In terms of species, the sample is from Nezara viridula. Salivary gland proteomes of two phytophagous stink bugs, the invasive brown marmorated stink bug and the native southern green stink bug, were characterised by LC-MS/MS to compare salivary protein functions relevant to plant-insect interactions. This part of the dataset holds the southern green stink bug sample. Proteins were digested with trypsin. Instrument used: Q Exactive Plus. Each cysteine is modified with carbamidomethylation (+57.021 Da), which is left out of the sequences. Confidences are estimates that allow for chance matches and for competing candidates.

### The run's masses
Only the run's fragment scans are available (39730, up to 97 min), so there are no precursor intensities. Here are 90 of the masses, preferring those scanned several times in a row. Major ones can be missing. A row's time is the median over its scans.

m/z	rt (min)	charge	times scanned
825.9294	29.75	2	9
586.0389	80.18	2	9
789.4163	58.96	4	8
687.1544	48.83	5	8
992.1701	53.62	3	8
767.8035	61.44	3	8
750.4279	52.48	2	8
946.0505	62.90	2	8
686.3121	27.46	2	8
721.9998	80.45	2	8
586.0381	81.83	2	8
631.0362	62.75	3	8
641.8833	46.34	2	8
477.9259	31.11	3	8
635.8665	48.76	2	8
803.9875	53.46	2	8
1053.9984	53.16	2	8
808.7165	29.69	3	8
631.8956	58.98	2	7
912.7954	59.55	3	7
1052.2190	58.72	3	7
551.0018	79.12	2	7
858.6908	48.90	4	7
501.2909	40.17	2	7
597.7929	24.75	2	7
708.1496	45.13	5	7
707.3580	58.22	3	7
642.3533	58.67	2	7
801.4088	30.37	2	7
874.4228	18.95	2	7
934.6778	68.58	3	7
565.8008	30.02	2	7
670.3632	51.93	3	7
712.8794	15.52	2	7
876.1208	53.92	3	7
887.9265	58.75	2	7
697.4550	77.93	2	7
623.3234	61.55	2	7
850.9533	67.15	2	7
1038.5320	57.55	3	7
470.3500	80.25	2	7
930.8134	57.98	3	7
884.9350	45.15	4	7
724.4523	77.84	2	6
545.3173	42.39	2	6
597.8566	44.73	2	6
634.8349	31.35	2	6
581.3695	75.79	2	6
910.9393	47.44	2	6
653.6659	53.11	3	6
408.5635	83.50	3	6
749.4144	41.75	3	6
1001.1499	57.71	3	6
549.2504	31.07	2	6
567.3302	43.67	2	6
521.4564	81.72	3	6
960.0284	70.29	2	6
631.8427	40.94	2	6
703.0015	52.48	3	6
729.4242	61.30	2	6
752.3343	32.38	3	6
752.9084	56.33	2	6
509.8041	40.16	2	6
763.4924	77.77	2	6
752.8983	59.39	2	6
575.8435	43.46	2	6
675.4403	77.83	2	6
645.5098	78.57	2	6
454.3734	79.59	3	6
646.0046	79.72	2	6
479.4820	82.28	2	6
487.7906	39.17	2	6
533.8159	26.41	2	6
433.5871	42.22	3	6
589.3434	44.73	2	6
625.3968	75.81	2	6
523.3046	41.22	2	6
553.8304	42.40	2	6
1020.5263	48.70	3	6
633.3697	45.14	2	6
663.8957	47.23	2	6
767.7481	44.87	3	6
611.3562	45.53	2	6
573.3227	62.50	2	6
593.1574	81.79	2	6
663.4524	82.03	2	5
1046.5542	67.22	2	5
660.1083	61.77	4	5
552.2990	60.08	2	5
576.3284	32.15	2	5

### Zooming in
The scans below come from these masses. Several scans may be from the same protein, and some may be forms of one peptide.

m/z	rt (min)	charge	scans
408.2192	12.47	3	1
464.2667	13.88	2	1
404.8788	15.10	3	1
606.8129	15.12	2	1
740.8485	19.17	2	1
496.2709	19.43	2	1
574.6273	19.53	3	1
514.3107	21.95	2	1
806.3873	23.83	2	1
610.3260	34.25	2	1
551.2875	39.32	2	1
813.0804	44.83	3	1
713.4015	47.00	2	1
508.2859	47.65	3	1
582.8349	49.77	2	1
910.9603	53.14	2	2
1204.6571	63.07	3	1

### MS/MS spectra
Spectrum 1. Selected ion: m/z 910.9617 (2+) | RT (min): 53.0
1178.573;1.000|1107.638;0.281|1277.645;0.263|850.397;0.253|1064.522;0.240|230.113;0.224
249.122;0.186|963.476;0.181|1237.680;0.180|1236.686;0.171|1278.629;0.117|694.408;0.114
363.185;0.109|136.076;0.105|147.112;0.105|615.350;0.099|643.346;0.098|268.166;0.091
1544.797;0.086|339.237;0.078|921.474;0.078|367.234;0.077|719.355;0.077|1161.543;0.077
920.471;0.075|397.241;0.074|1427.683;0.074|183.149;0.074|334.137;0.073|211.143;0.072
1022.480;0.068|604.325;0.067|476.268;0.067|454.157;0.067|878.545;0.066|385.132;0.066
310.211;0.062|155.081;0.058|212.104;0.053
Matched peaks:
- 147.112: y1
- 155.081: GP internal
- 183.149: PL-CO internal
- 211.143: PL internal
- 249.122: a2
- 268.166: GPL internal
- 310.211: PLV internal
- 334.137: b3
- 363.185: y3
- 367.234: GPLV internal
- 476.268: y4
- 604.325: y5
- 615.350: a6
- 643.346: b6
- 719.355: y6
- 850.397: y7
- 963.476: y8
- 1064.522: y9
- 1161.543: y10-NH3
- 1178.573: y10
- 1277.645: y11
- 1544.797: y14
Matches:
  FEGPLVNTLMDQLSEK (confidence 99%)

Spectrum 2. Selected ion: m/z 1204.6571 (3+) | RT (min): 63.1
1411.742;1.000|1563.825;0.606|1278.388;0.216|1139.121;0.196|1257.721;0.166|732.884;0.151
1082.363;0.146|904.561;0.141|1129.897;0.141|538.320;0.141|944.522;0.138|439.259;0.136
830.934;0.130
Matched peaks:
- 538.320: PLVEV internal
- 732.884: b13^2
- 830.934: b15^2
- 944.522: b9
- 1411.742: y12
- 1563.825: b14
Matches:
  NVIVAHPVNPPYYVPLVEVVPAPWTEQWVVAK as its M+1 isotope (confidence 60%)

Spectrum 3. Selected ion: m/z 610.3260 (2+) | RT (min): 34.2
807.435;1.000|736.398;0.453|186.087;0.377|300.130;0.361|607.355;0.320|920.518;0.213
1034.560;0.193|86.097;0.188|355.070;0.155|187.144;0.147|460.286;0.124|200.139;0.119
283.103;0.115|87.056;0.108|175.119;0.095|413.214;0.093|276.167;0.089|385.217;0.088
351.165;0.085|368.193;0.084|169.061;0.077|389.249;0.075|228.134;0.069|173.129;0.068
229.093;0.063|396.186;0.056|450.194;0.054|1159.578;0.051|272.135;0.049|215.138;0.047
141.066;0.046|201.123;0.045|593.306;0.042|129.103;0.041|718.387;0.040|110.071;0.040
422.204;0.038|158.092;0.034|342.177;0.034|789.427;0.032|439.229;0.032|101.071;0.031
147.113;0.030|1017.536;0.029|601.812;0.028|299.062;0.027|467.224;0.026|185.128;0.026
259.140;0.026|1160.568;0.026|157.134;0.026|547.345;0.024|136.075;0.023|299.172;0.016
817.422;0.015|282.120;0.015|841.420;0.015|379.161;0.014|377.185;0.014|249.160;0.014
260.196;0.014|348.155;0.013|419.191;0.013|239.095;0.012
Matched peaks:
- 86.097: L/I immonium
- 87.056: N immonium
- 157.134: LA-CO internal
- 158.092: a2
- 169.061: b2-NH3
- 175.119: y1
- 185.128: LA internal
- 186.087: b2
- 187.144: IT-CO internal
- 200.139: NL-CO internal
- 215.138: IT internal
- 228.134: NL internal
- 229.093: NN internal
- 259.140: y2-NH3
- 272.135: a3
- 276.167: y2
- 282.120: b3-H2O
- 283.103: b3-NH3
- 299.172: NLA internal
- 300.130: b3
- 342.177: NNL internal
- 348.155: AEF internal
- 385.217: a4
- 389.249: y3
- 396.186: b4-NH3
- 413.214: b4
- 419.191: AEFA internal
- 460.286: y4
- 467.224: b5-NH3
- 601.812: parent-NH3^2
- 607.355: y5
- 718.387: y6-H2O
- 736.398: y6
- 789.427: y7-H2O
- 807.435: y7
- 920.518: y8
- 1017.536: y9-NH3
- 1034.560: y9
Matches:
  ANNLAEFAITR (confidence 99%)

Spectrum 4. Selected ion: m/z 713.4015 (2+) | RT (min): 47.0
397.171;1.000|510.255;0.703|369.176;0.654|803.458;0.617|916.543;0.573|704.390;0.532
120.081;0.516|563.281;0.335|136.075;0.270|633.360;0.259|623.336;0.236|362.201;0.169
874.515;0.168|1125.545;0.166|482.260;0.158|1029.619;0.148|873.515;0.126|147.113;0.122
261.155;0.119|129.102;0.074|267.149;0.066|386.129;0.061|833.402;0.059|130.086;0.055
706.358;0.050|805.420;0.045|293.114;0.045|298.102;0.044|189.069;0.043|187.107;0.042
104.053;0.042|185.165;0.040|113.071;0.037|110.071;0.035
Matched peaks:
- 129.102: y1-H2O
- 130.086: y1-NH3
- 147.113: y1
- 261.155: y2
- 298.102: b3
- 362.201: y3
- 369.176: a4
- 397.171: b4
- 482.260: a5
- 510.255: b5
- 623.336: b6
- 633.360: y6
- 704.390: y7
- 803.458: y8
- 916.543: y9
- 1029.619: y10
Matches:
  (-17.03)-QADVIIVAGTLTNK (confidence 99%)

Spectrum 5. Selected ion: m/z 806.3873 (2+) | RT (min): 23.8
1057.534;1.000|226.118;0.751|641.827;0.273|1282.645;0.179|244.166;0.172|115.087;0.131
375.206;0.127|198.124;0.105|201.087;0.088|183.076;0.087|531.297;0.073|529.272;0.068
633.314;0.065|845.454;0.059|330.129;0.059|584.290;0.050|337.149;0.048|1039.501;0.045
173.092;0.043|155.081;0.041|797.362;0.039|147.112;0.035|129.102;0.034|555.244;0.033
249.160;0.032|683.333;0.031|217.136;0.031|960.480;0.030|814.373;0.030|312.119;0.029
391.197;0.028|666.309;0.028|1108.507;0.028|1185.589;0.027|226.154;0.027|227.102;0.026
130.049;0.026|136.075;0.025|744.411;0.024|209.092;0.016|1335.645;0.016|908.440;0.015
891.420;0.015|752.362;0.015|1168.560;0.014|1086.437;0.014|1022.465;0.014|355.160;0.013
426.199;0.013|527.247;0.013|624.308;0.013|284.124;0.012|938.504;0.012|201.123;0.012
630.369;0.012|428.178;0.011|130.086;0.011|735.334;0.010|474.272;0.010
Matched peaks:
- 129.102: y1-H2O
- 130.086: y1-NH3
- 147.112: y1
- 173.092: a2
- 183.076: b2-H2O
- 198.124: PQ-CO internal
- 201.087: b2
- 209.092: EP-H2O internal
- 226.118: PQ internal
- 226.154: y2-H2O
- 227.102: EP internal
- 244.166: y2
- 312.119: b3-H2O
- 330.129: b3
- 337.149: EPQ-H2O internal
- 355.160: EPQ internal
- 375.206: y3
- 426.199: AEPQ internal
- 428.178: PDTN internal
- 474.272: y4
- 527.247: a5
- 529.272: y10^2
- 531.297: y5
- 555.244: b5
- 584.290: y11-H2O^2
- 630.369: y6
- 633.314: y12-NH3^2
- 641.827: y12^2
- 744.411: y7
- 845.454: y8
- 960.480: y9
- 1057.534: y10
- 1168.560: y11-NH3
- 1185.589: y11
- 1282.645: y12
Matches:
  EAEPQPDTNVGVMPK (confidence 99%)

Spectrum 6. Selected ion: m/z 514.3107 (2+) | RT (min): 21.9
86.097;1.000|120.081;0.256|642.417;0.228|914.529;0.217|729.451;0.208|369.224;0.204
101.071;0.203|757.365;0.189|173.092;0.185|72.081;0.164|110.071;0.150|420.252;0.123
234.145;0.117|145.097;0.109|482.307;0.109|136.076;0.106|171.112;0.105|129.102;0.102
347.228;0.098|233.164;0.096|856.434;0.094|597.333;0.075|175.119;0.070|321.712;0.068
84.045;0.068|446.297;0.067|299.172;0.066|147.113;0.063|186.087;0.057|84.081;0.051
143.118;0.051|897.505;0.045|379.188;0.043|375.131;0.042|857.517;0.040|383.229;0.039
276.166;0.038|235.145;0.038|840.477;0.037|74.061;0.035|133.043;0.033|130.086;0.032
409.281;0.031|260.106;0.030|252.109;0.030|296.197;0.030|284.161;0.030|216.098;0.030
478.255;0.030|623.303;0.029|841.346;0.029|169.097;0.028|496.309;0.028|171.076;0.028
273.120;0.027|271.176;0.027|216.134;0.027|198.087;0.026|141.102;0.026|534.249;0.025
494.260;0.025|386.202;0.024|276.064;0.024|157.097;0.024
Matched peaks:
- 72.081: V immonium
- 84.045: Q-NH3 immonium
- 84.081: K-NH3 immonium
- 86.097: L/I immonium
- 101.071: Q immonium
- 129.102: y1-H2O
- 130.086: y1-NH3
- 143.118: a2
- 147.113: y1
- 171.112: b2
- 186.087: GQ internal
- 198.087: QS-H2O internal
- 216.098: QS internal
- 216.134: y2-H2O
- 234.145: y2
- 271.176: a3
- 273.120: GQS internal
- 284.161: SPV internal
- 296.197: PVV internal
- 299.172: b3
- 321.712: y6^2
- 347.228: y3
- 383.229: SPVV internal
- 386.202: b4
- 409.281: PVVL internal
- 420.252: y8-H2O^2
- 446.297: y4
- 496.309: PVVLS internal
- 642.417: y6
- 729.451: y7
- 840.477: y8-NH3
- 897.505: y9-NH3
- 914.529: y9
Matches:
  IGQSPVVLSK (confidence 99%)
Further peaks fit a co-eluting peptide: TAVCDIPPR, charge 2, m/z 514.76; its peaks: b2 173.092, y1 175.119, y3 369.224, y4 482.307, y5 597.333, y6 757.365, y7 856.434

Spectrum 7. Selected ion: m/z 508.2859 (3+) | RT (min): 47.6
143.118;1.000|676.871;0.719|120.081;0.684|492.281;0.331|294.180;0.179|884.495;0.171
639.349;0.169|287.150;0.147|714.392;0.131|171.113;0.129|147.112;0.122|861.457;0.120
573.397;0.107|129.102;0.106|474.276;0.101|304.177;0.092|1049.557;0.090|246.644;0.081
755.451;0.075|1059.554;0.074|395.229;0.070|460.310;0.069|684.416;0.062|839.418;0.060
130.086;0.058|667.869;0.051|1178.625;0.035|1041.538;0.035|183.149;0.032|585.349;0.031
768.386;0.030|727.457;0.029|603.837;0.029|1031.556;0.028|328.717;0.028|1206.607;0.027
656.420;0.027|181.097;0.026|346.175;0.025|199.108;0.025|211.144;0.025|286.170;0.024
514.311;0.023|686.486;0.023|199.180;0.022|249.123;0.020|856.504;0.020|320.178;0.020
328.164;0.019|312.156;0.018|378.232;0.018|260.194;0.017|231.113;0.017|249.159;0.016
Matched peaks:
- 120.081: F immonium
- 129.102: y1-H2O
- 130.086: y1-NH3
- 143.118: a2
- 147.112: y1
- 171.113: b2
- 181.097: PT-H2O internal
- 183.149: PL-CO internal
- 199.108: PT internal
- 211.144: PL internal
- 231.113: TF-H2O internal
- 246.644: y4^2
- 249.123: TF internal
- 286.170: b5^2
- 294.180: y2
- 304.177: FR internal
- 320.178: y5^2
- 328.164: FPT-H2O internal
- 346.175: FPT internal
- 378.232: b7^2
- 395.229: y3
- 474.276: b4
- 492.281: y4
- 514.311: IFRP internal
- 639.349: y5
- 656.420: a6
- 667.869: y11-H2O^2
- 676.871: y11^2
- 684.416: b6
- 727.457: a7
- 755.451: b7
- 768.386: y6
- 839.418: y7
- 856.504: a8
- 884.495: b8
- 1031.556: b9
- 1049.557: y9
Matches:
  GIFRPLAEFPTFK (confidence 99%)

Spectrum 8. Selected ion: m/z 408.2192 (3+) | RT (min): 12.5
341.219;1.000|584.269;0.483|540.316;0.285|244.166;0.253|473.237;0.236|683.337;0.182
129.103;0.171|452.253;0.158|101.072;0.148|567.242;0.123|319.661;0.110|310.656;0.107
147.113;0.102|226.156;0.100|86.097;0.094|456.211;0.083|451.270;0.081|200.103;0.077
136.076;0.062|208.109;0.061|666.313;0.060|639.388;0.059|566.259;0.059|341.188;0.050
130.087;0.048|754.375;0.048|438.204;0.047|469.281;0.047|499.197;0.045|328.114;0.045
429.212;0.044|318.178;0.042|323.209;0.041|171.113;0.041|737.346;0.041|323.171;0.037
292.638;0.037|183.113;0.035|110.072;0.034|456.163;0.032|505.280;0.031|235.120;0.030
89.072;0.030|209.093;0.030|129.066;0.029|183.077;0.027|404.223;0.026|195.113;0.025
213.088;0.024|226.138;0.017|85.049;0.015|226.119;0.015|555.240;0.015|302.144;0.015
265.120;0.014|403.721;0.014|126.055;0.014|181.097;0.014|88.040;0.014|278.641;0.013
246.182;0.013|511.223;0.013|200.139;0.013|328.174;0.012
Matched peaks:
- 88.040: D immonium
- 101.072: Q immonium
- 129.103: y1-H2O
- 130.087: y1-NH3
- 147.113: y1
- 171.113: y3^2
- 195.113: PP internal
- 200.103: AQ internal
- 213.088: PD internal
- 226.119: QP internal
- 226.156: b2
- 244.166: y2
- 292.638: b5^2
- 323.171: b3-H2O
- 323.209: y3-H2O
- 328.114: PDD internal
- 341.219: y3
- 438.204: b4-H2O
- 451.270: y4-H2O
- 452.253: y4-NH3
- 456.211: b4
- 469.281: y4
- 540.316: y5
- 555.240: PDDQV internal
- 566.259: b5-H2O
- 567.242: b5-NH3
- 584.269: b5
- 639.388: y6
- 666.313: b6-NH3
- 683.337: b6
- 737.346: b7-NH3
- 754.375: b7
Matches:
  KPDDQVAQPPK (confidence 99%)

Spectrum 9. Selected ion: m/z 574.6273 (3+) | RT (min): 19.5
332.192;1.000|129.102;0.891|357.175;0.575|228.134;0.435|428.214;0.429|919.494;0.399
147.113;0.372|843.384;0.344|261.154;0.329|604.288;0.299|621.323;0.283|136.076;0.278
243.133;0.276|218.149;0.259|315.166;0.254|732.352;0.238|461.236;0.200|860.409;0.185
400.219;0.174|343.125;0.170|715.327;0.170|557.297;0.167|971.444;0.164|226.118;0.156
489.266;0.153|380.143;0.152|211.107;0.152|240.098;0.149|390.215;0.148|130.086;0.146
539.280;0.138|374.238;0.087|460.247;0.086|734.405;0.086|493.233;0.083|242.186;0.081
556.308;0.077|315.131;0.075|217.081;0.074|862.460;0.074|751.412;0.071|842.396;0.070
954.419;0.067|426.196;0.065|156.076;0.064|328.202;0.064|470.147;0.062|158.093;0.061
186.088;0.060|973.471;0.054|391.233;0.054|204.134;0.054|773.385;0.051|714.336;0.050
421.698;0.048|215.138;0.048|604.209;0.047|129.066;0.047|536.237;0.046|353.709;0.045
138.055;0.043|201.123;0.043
Matched peaks:
- 129.102: y1-H2O
- 130.086: y1-NH3
- 136.076: Y immonium
- 147.113: y1
- 242.186: b2
- 261.154: y2
- 374.238: y3
- 380.143: SEY internal
- 421.698: y7-H2O^2
- 489.266: y4
- 604.288: y5
- 621.323: b5
- 714.336: y6-H2O
- 715.327: y6-NH3
- 732.352: y6
- 734.405: b6
- 842.396: y7-H2O
- 843.384: y7-NH3
- 860.409: y7
- 862.460: b7
- 971.444: y8-NH3
Matches:
  LKSEYLQQQDDINK (confidence 99%)

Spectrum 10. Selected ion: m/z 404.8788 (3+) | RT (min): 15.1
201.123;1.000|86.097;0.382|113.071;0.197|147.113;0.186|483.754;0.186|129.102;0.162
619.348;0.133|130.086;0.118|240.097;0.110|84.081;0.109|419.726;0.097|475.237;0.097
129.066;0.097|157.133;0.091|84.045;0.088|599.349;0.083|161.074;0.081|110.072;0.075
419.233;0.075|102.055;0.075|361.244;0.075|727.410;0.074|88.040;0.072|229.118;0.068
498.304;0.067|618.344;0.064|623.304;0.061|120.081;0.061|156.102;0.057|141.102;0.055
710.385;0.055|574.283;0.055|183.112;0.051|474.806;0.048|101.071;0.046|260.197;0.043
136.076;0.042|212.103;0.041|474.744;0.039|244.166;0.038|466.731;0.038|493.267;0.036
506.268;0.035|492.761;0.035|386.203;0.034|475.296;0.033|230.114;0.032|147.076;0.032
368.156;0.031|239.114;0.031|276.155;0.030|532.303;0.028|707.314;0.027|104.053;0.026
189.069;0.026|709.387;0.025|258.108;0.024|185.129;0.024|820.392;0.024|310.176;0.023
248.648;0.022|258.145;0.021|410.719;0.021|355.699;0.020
Matched peaks:
- 84.045: E-H2O immonium
- 84.081: K-NH3 immonium
- 86.097: L/I immonium
- 88.040: a1
- 101.071: Q immonium
- 102.055: E immonium
- 110.072: H immonium
- 129.102: y1-H2O
- 130.086: y1-NH3
- 147.113: y1
- 201.123: a2
- 212.103: QT-H2O internal
- 229.118: b2
- 230.114: QT internal
- 239.114: TH internal
- 240.097: EQ-H2O internal
- 258.108: EQ internal
- 260.197: y2
- 355.699: y6-NH3^2
- 361.244: y3
- 419.233: y7-H2O^2
- 419.726: y7-NH3^2
- 483.754: y8-H2O^2
- 492.761: y8^2
- 493.267: y8^2 isotope
- 498.304: y4
- 599.349: y5
- 710.385: y6-NH3
- 727.410: y6
Matches:
  DIEQQTHTLK (confidence 99%)

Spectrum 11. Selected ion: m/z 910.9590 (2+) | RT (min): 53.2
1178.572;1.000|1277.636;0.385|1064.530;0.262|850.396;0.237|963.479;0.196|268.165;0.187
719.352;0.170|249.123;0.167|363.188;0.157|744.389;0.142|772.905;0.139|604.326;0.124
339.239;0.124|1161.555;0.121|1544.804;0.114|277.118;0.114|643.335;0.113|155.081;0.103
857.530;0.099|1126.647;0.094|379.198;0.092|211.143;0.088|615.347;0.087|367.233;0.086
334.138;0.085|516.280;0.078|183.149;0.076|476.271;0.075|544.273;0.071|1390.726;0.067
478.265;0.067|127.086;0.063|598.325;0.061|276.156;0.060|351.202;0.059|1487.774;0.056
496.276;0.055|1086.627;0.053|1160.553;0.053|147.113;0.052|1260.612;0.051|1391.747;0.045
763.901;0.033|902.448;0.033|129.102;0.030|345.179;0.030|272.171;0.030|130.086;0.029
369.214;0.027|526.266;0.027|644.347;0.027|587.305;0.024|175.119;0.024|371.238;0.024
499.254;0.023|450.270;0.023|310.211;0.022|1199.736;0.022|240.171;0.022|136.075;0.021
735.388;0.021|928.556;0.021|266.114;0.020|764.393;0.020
Same precursor as scan 1 and at about the same time. Recurring here: that scan's y5, y6, y7, y8, y9, y10, y11 and y14.
Matched peaks:
- 127.086: GP-CO internal
- 129.102: y1-H2O
- 130.086: y1-NH3
- 147.113: y1
- 155.081: GP internal
- 183.149: PL-CO internal
- 211.143: PL internal
- 249.123: a2
- 268.165: GPL internal
- 276.156: y2
- 277.118: b2
- 310.211: PLV internal
- 334.138: b3
- 345.179: y3-H2O
- 363.188: y3
- 367.233: GPLV internal
- 476.271: y4
- 516.280: a5
- 526.266: b5-H2O
- 544.273: b5
- 587.305: y5-NH3
- 604.326: y5
- 615.347: a6
- 643.335: b6
- 719.352: y6
- 735.388: y13-H2O^2
- 744.389: y13^2
- 763.901: y14-H2O^2
- 764.393: y14-NH3^2
- 772.905: y14^2
- 850.396: y7
- 902.448: parent-NH3^2
- 963.479: y8
- 1064.530: y9
- 1160.553: y10-H2O
- 1161.555: y10-NH3
- 1178.572: y10
- 1260.612: y11-NH3
- 1277.636: y11
- 1390.726: y12
- 1487.774: y13
- 1544.804: y14
Matches:
  FEGPLVNTLMDQLSEK (confidence 99%)

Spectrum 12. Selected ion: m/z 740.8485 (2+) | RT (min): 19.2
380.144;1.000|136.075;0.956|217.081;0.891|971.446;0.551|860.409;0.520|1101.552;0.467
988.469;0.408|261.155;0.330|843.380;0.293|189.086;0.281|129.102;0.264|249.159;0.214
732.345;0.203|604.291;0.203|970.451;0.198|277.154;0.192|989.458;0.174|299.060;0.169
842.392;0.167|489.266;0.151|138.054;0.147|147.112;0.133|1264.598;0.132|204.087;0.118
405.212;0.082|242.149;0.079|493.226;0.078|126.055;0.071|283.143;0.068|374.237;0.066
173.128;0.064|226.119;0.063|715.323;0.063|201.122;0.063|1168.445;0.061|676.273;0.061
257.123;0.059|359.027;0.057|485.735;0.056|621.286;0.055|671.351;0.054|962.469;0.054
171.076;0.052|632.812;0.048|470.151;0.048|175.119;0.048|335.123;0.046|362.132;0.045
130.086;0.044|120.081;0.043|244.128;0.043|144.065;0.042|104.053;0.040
Compared with scan 9, this peptide measures about 241.18 Da lighter. Shared peaks include that scan's y1, y2, y3, y4, y5, y6 and y7. Shifted by that mass: that scan's b5 to 380.144 (b3 here), b6 to 493.226 (b4 here), b7 to 621.286 (b5 here).
Matched peaks:
- 129.102: y1-H2O
- 130.086: y1-NH3
- 136.075: Y immonium
- 147.112: y1
- 189.086: a2
- 217.081: b2
- 242.149: LQ internal
- 244.128: y2-NH3
- 249.159: YL-CO internal
- 257.123: QQ internal
- 261.155: y2
- 277.154: YL internal
- 362.132: b3-H2O
- 374.237: y3
- 380.144: b3
- 405.212: YLQ internal
- 485.735: y8-H2O^2
- 489.266: y4
- 493.226: b4
- 604.291: y5
- 621.286: b5
- 632.812: y10^2
- 715.323: y6-NH3
- 732.345: y6
- 842.392: y7-H2O
- 843.380: y7-NH3
- 860.409: y7
- 970.451: y8-H2O
- 971.446: y8-NH3
- 988.469: y8
- 1101.552: y9
Matches:
  SEYLQQQDDINK (confidence 99%)

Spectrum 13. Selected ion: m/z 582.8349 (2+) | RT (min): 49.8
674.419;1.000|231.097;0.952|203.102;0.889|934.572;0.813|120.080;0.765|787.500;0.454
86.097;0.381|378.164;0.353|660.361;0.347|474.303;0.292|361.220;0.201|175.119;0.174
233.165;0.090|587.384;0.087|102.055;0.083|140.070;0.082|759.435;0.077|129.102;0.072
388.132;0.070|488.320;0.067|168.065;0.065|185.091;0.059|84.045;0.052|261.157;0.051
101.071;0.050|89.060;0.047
Matched peaks:
- 84.045: E-H2O immonium
- 86.097: L/I immonium
- 102.055: E immonium
- 120.080: F immonium
- 175.119: y1
- 203.102: a2
- 231.097: b2
- 233.165: FL-CO internal
- 261.157: FL internal
- 361.220: y3
- 378.164: b3
- 474.303: y4
- 587.384: y5
- 674.419: y6
- 787.500: y7
- 934.572: y8
Matches:
  TEFLSLLSVR (confidence 99%)

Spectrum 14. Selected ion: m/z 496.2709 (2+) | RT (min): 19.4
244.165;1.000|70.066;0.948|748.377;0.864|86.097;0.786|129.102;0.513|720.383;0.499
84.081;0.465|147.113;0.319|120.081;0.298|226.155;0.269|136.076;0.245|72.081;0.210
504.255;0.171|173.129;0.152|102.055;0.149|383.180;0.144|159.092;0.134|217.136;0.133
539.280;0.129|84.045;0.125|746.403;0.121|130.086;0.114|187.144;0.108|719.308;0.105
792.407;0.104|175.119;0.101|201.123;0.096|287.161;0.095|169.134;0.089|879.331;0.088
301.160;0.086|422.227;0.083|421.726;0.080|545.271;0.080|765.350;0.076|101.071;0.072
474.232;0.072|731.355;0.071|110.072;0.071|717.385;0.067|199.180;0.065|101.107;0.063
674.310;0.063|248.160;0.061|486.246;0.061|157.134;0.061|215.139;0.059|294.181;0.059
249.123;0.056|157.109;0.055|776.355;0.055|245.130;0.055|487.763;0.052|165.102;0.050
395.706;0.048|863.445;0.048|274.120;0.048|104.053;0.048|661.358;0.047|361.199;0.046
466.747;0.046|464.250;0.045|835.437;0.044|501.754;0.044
Matched peaks:
- 70.066: P immonium
- 84.081: K-NH3 immonium
- 101.107: K immonium
- 120.081: F immonium
- 129.102: y1-H2O
- 130.086: y1-NH3
- 136.076: Y immonium
- 147.113: y1
- 226.155: y2-H2O
- 244.165: y2
- 245.130: PF internal
- 301.160: b5^2
- 486.246: b4-H2O
- 504.255: b4
- 720.383: a6
- 731.355: b6-NH3
- 748.377: b6
- 835.437: y7
Matches:
  RPYSPFPK (confidence 99%)

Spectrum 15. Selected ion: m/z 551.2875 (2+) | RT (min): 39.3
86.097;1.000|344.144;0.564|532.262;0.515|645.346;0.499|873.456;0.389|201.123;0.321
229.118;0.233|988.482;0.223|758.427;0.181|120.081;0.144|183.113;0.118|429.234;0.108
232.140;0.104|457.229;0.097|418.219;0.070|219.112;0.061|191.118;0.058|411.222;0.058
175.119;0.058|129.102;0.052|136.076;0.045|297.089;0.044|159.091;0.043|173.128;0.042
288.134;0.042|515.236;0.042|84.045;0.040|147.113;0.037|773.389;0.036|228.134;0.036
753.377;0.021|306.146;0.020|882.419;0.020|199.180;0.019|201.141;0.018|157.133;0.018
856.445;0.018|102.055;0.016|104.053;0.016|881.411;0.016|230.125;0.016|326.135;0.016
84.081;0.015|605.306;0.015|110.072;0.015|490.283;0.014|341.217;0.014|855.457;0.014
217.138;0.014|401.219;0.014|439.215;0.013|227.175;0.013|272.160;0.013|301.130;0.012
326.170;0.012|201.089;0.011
Matched peaks:
- 86.097: L/I immonium
- 159.091: W immonium
- 175.119: y1
- 199.180: LI-CO internal
- 201.123: a2
- 227.175: LI internal
- 228.134: IN internal
- 229.118: b2
- 232.140: y2
- 301.130: NW internal
- 326.135: b3-H2O
- 341.217: LIN internal
- 344.144: b3
- 418.219: y3
- 429.234: a4
- 439.215: b4-H2O
- 457.229: b4
- 515.236: y4-NH3
- 532.262: y4
- 645.346: y5
- 758.427: y6
- 873.456: y7
- 988.482: y8
Matches:
  LDDLINWGR (confidence 99%)

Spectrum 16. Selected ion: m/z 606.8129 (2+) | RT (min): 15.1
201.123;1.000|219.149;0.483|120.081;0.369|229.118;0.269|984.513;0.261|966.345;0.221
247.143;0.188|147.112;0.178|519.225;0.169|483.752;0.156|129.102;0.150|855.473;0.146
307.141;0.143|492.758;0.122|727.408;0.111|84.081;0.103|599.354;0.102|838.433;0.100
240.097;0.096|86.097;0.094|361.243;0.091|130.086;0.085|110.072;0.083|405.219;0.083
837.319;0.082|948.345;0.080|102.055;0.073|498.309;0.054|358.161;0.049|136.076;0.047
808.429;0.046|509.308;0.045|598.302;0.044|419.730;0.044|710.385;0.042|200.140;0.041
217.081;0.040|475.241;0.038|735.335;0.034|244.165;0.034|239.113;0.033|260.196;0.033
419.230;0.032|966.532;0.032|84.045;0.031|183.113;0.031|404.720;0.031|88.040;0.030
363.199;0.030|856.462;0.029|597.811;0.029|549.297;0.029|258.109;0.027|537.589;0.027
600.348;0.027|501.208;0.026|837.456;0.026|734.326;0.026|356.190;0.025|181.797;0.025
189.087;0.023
The same neutral mass as scan 10, at another charge and at about the same time. Recurring here: scan 10's b2, y1, y2, y3, y5, y6 and y8^2.
Matched peaks:
- 84.045: E-H2O immonium
- 84.081: K-NH3 immonium
- 86.097: L/I immonium
- 88.040: a1
- 102.055: E immonium
- 110.072: H immonium
- 129.102: y1-H2O
- 130.086: y1-NH3
- 147.112: y1
- 201.123: a2
- 229.118: b2
- 239.113: TH internal
- 240.097: EQ-H2O internal
- 258.109: EQ internal
- 260.196: y2
- 358.161: b3
- 361.243: y3
- 419.230: y7-H2O^2
- 483.752: y8-H2O^2
- 492.758: y8^2
- 549.297: y9^2
- 597.811: parent-H2O^2
- 598.302: parent-NH3^2
- 599.354: y5
- 710.385: y6-NH3
- 727.408: y6
- 837.456: y7-H2O
- 838.433: y7-NH3
- 855.473: y7
- 984.513: y8
Matches:
  DIEQQTHTLK (confidence 99%)

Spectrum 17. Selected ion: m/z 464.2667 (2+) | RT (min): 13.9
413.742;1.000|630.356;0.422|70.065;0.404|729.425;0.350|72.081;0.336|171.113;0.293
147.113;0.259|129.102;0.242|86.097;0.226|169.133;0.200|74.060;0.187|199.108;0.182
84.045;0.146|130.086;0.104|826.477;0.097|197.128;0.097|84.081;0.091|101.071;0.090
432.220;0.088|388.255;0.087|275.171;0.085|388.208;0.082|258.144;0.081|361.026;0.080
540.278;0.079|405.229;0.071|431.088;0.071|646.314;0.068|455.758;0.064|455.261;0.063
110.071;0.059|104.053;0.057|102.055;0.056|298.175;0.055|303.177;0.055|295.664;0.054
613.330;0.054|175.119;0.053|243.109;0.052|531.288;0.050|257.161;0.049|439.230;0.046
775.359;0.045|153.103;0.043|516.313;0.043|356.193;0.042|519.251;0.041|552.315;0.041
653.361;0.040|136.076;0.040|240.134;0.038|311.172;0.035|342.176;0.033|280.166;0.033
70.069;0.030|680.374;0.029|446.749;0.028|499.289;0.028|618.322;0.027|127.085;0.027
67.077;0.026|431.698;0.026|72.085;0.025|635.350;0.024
Matched peaks:
- 70.065: P immonium
- 72.081: V immonium
- 74.060: a1
- 84.045: Q-NH3 immonium
- 84.081: K-NH3 immonium
- 86.097: L/I immonium
- 101.071: Q immonium
- 129.102: y1-H2O
- 130.086: y1-NH3
- 147.113: y1
- 169.133: PV-CO internal
- 171.113: a2
- 197.128: PV internal
- 199.108: b2
- 243.109: NQ internal
- 257.161: y2-H2O
- 258.144: y2-NH3
- 275.171: y2
- 280.166: b3-H2O
- 298.175: b3
- 311.172: PVN internal
- 342.176: VNQ internal
- 356.193: NQL internal
- 388.255: y3
- 405.229: y7-NH3^2
- 413.742: y7^2
- 439.230: PVNQ internal
- 455.261: parent-H2O^2
- 455.758: parent-NH3^2
- 499.289: y4-NH3
- 516.313: y4
- 540.278: b5
- 552.315: PVNQL internal
- 613.330: y5-NH3
- 630.356: y5
- 635.350: b6-H2O
- 653.361: b6
- 680.374: PVNQLQ internal
- 729.425: y6
- 826.477: y7
Matches:
  TPVNQLQK (confidence 99%)

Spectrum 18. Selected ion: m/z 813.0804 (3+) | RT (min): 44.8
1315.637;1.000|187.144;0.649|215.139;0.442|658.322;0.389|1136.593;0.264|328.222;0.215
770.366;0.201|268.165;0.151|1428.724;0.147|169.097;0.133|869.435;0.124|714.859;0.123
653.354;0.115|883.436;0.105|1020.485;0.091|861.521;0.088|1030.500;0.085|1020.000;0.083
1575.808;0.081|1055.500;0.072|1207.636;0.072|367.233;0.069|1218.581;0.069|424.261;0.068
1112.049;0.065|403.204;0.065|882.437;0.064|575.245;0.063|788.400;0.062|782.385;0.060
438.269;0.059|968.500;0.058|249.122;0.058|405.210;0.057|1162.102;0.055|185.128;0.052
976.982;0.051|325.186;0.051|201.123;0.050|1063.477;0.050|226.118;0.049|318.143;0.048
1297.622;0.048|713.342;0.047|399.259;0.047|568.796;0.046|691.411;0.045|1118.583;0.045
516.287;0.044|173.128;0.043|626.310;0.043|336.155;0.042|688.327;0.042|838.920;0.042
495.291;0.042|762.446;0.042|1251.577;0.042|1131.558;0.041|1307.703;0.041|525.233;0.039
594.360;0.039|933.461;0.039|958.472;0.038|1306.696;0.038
Matched peaks:
- 185.128: LA internal
- 187.144: a2
- 215.139: b2
- 249.122: TF internal
- 318.143: STF-H2O internal
- 328.222: b3
- 336.155: STF internal
- 399.259: b4
- 403.204: y3
- 516.287: y4
- 653.354: y5
- 658.322: y11^2
- 714.859: y12^2
- 782.385: y6
- 788.400: y13^2
- 838.920: y14^2
- 882.437: y15^2
- 883.436: y7
- 1020.000: y18^2
- 1030.500: y8
- 1055.500: y19^2
- 1112.049: y20^2
- 1131.558: y9
- 1218.581: y10
- 1297.622: y11-H2O
- 1306.696: b13
- 1307.703: b13 isotope
- 1315.637: y11
- 1428.724: y12
- 1575.808: y13
Matches:
  TILASSTSTFLPSTFTEHINNR (confidence 99%)

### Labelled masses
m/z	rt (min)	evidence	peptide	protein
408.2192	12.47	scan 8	KPDDQVAQPPK	Golgi integral membrane protein 4 (A0A9P0EAQ6)
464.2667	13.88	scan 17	TPVNQLQK	L-gulonate 3-dehydrogenase (A0A9P0MY15)
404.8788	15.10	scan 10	DIEQQTHTLK	L-gulonate 3-dehydrogenase (A0A9P0MY15)
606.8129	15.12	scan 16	DIEQQTHTLK	L-gulonate 3-dehydrogenase (A0A9P0MY15)
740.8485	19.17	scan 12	SEYLQQQDDINK	Golgi integral membrane protein 4 (A0A9P0EAQ6)
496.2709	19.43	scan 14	RPYSPFPK	Probable NADH dehydrogenase [ubiquinone] iron-sulfur protein 7, mitochondrial (A0A9P0H3M3)
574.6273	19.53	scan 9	LKSEYLQQQDDINK	Golgi integral membrane protein 4 (A0A9P0EAQ6)
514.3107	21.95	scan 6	IGQSPVVLSK	L-gulonate 3-dehydrogenase (A0A9P0MY15)
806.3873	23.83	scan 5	EAEPQPDTNVGVMPK	Golgi integral membrane protein 4 (A0A9P0EAQ6)
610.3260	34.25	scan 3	ANNLAEFAITR	Probable NADH dehydrogenase [ubiquinone] iron-sulfur protein 7, mitochondrial (A0A9P0H3M3)
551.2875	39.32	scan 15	LDDLINWGR	Probable NADH dehydrogenase [ubiquinone] iron-sulfur protein 7, mitochondrial (A0A9P0H3M3)
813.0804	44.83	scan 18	TILASSTSTFLPSTFTEHINNR	L-gulonate 3-dehydrogenase (A0A9P0MY15)
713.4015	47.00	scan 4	(-17.03)-QADVIIVAGTLTNK	Probable NADH dehydrogenase [ubiquinone] iron-sulfur protein 7, mitochondrial (A0A9P0H3M3)
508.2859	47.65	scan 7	GIFRPLAEFPTFK	Uncharacterized protein (A0A9P0H1I6)
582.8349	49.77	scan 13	TEFLSLLSVR	Nudix hydrolase domain-containing protein (A0A9P0E9H9)
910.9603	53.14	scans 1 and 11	FEGPLVNTLMDQLSEK	L-gulonate 3-dehydrogenase (A0A9P0MY15)
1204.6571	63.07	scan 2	NVIVAHPVNPPYYVPLVEVVPAPWTEQWVVAK as its M+1 isotope (uncertain)	L-gulonate 3-dehydrogenase (A0A9P0MY15), if the peptide is right

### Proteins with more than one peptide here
- Scans 1, 6, 10, 11, 16, 17 and 18: 5 peptides of L-gulonate 3-dehydrogenase (NEZAVI_LOCUS15592, A0A9P0MY15). These scans cover residues 44-53, 112-133, 174-183 and 267-290 of its 309 residues. Scan 2 may belong here too.
- Scans 3, 4, 14 and 15: 4 peptides of Probable NADH dehydrogenase [ubiquinone] iron-sulfur protein 7, mitochondrial (NEZAVI_LOCUS3668, A0A9P0H3M3). These scans cover residues 43-70 and 111-124 of its 208 residues.
- Scans 5, 8, 9 and 12: 4 peptides of Golgi integral membrane protein 4 (NEZAVI_LOCUS5616, A0A9P0EAQ6). These scans cover residues 169-182, 235-249 and 291-301 of its 461 residues.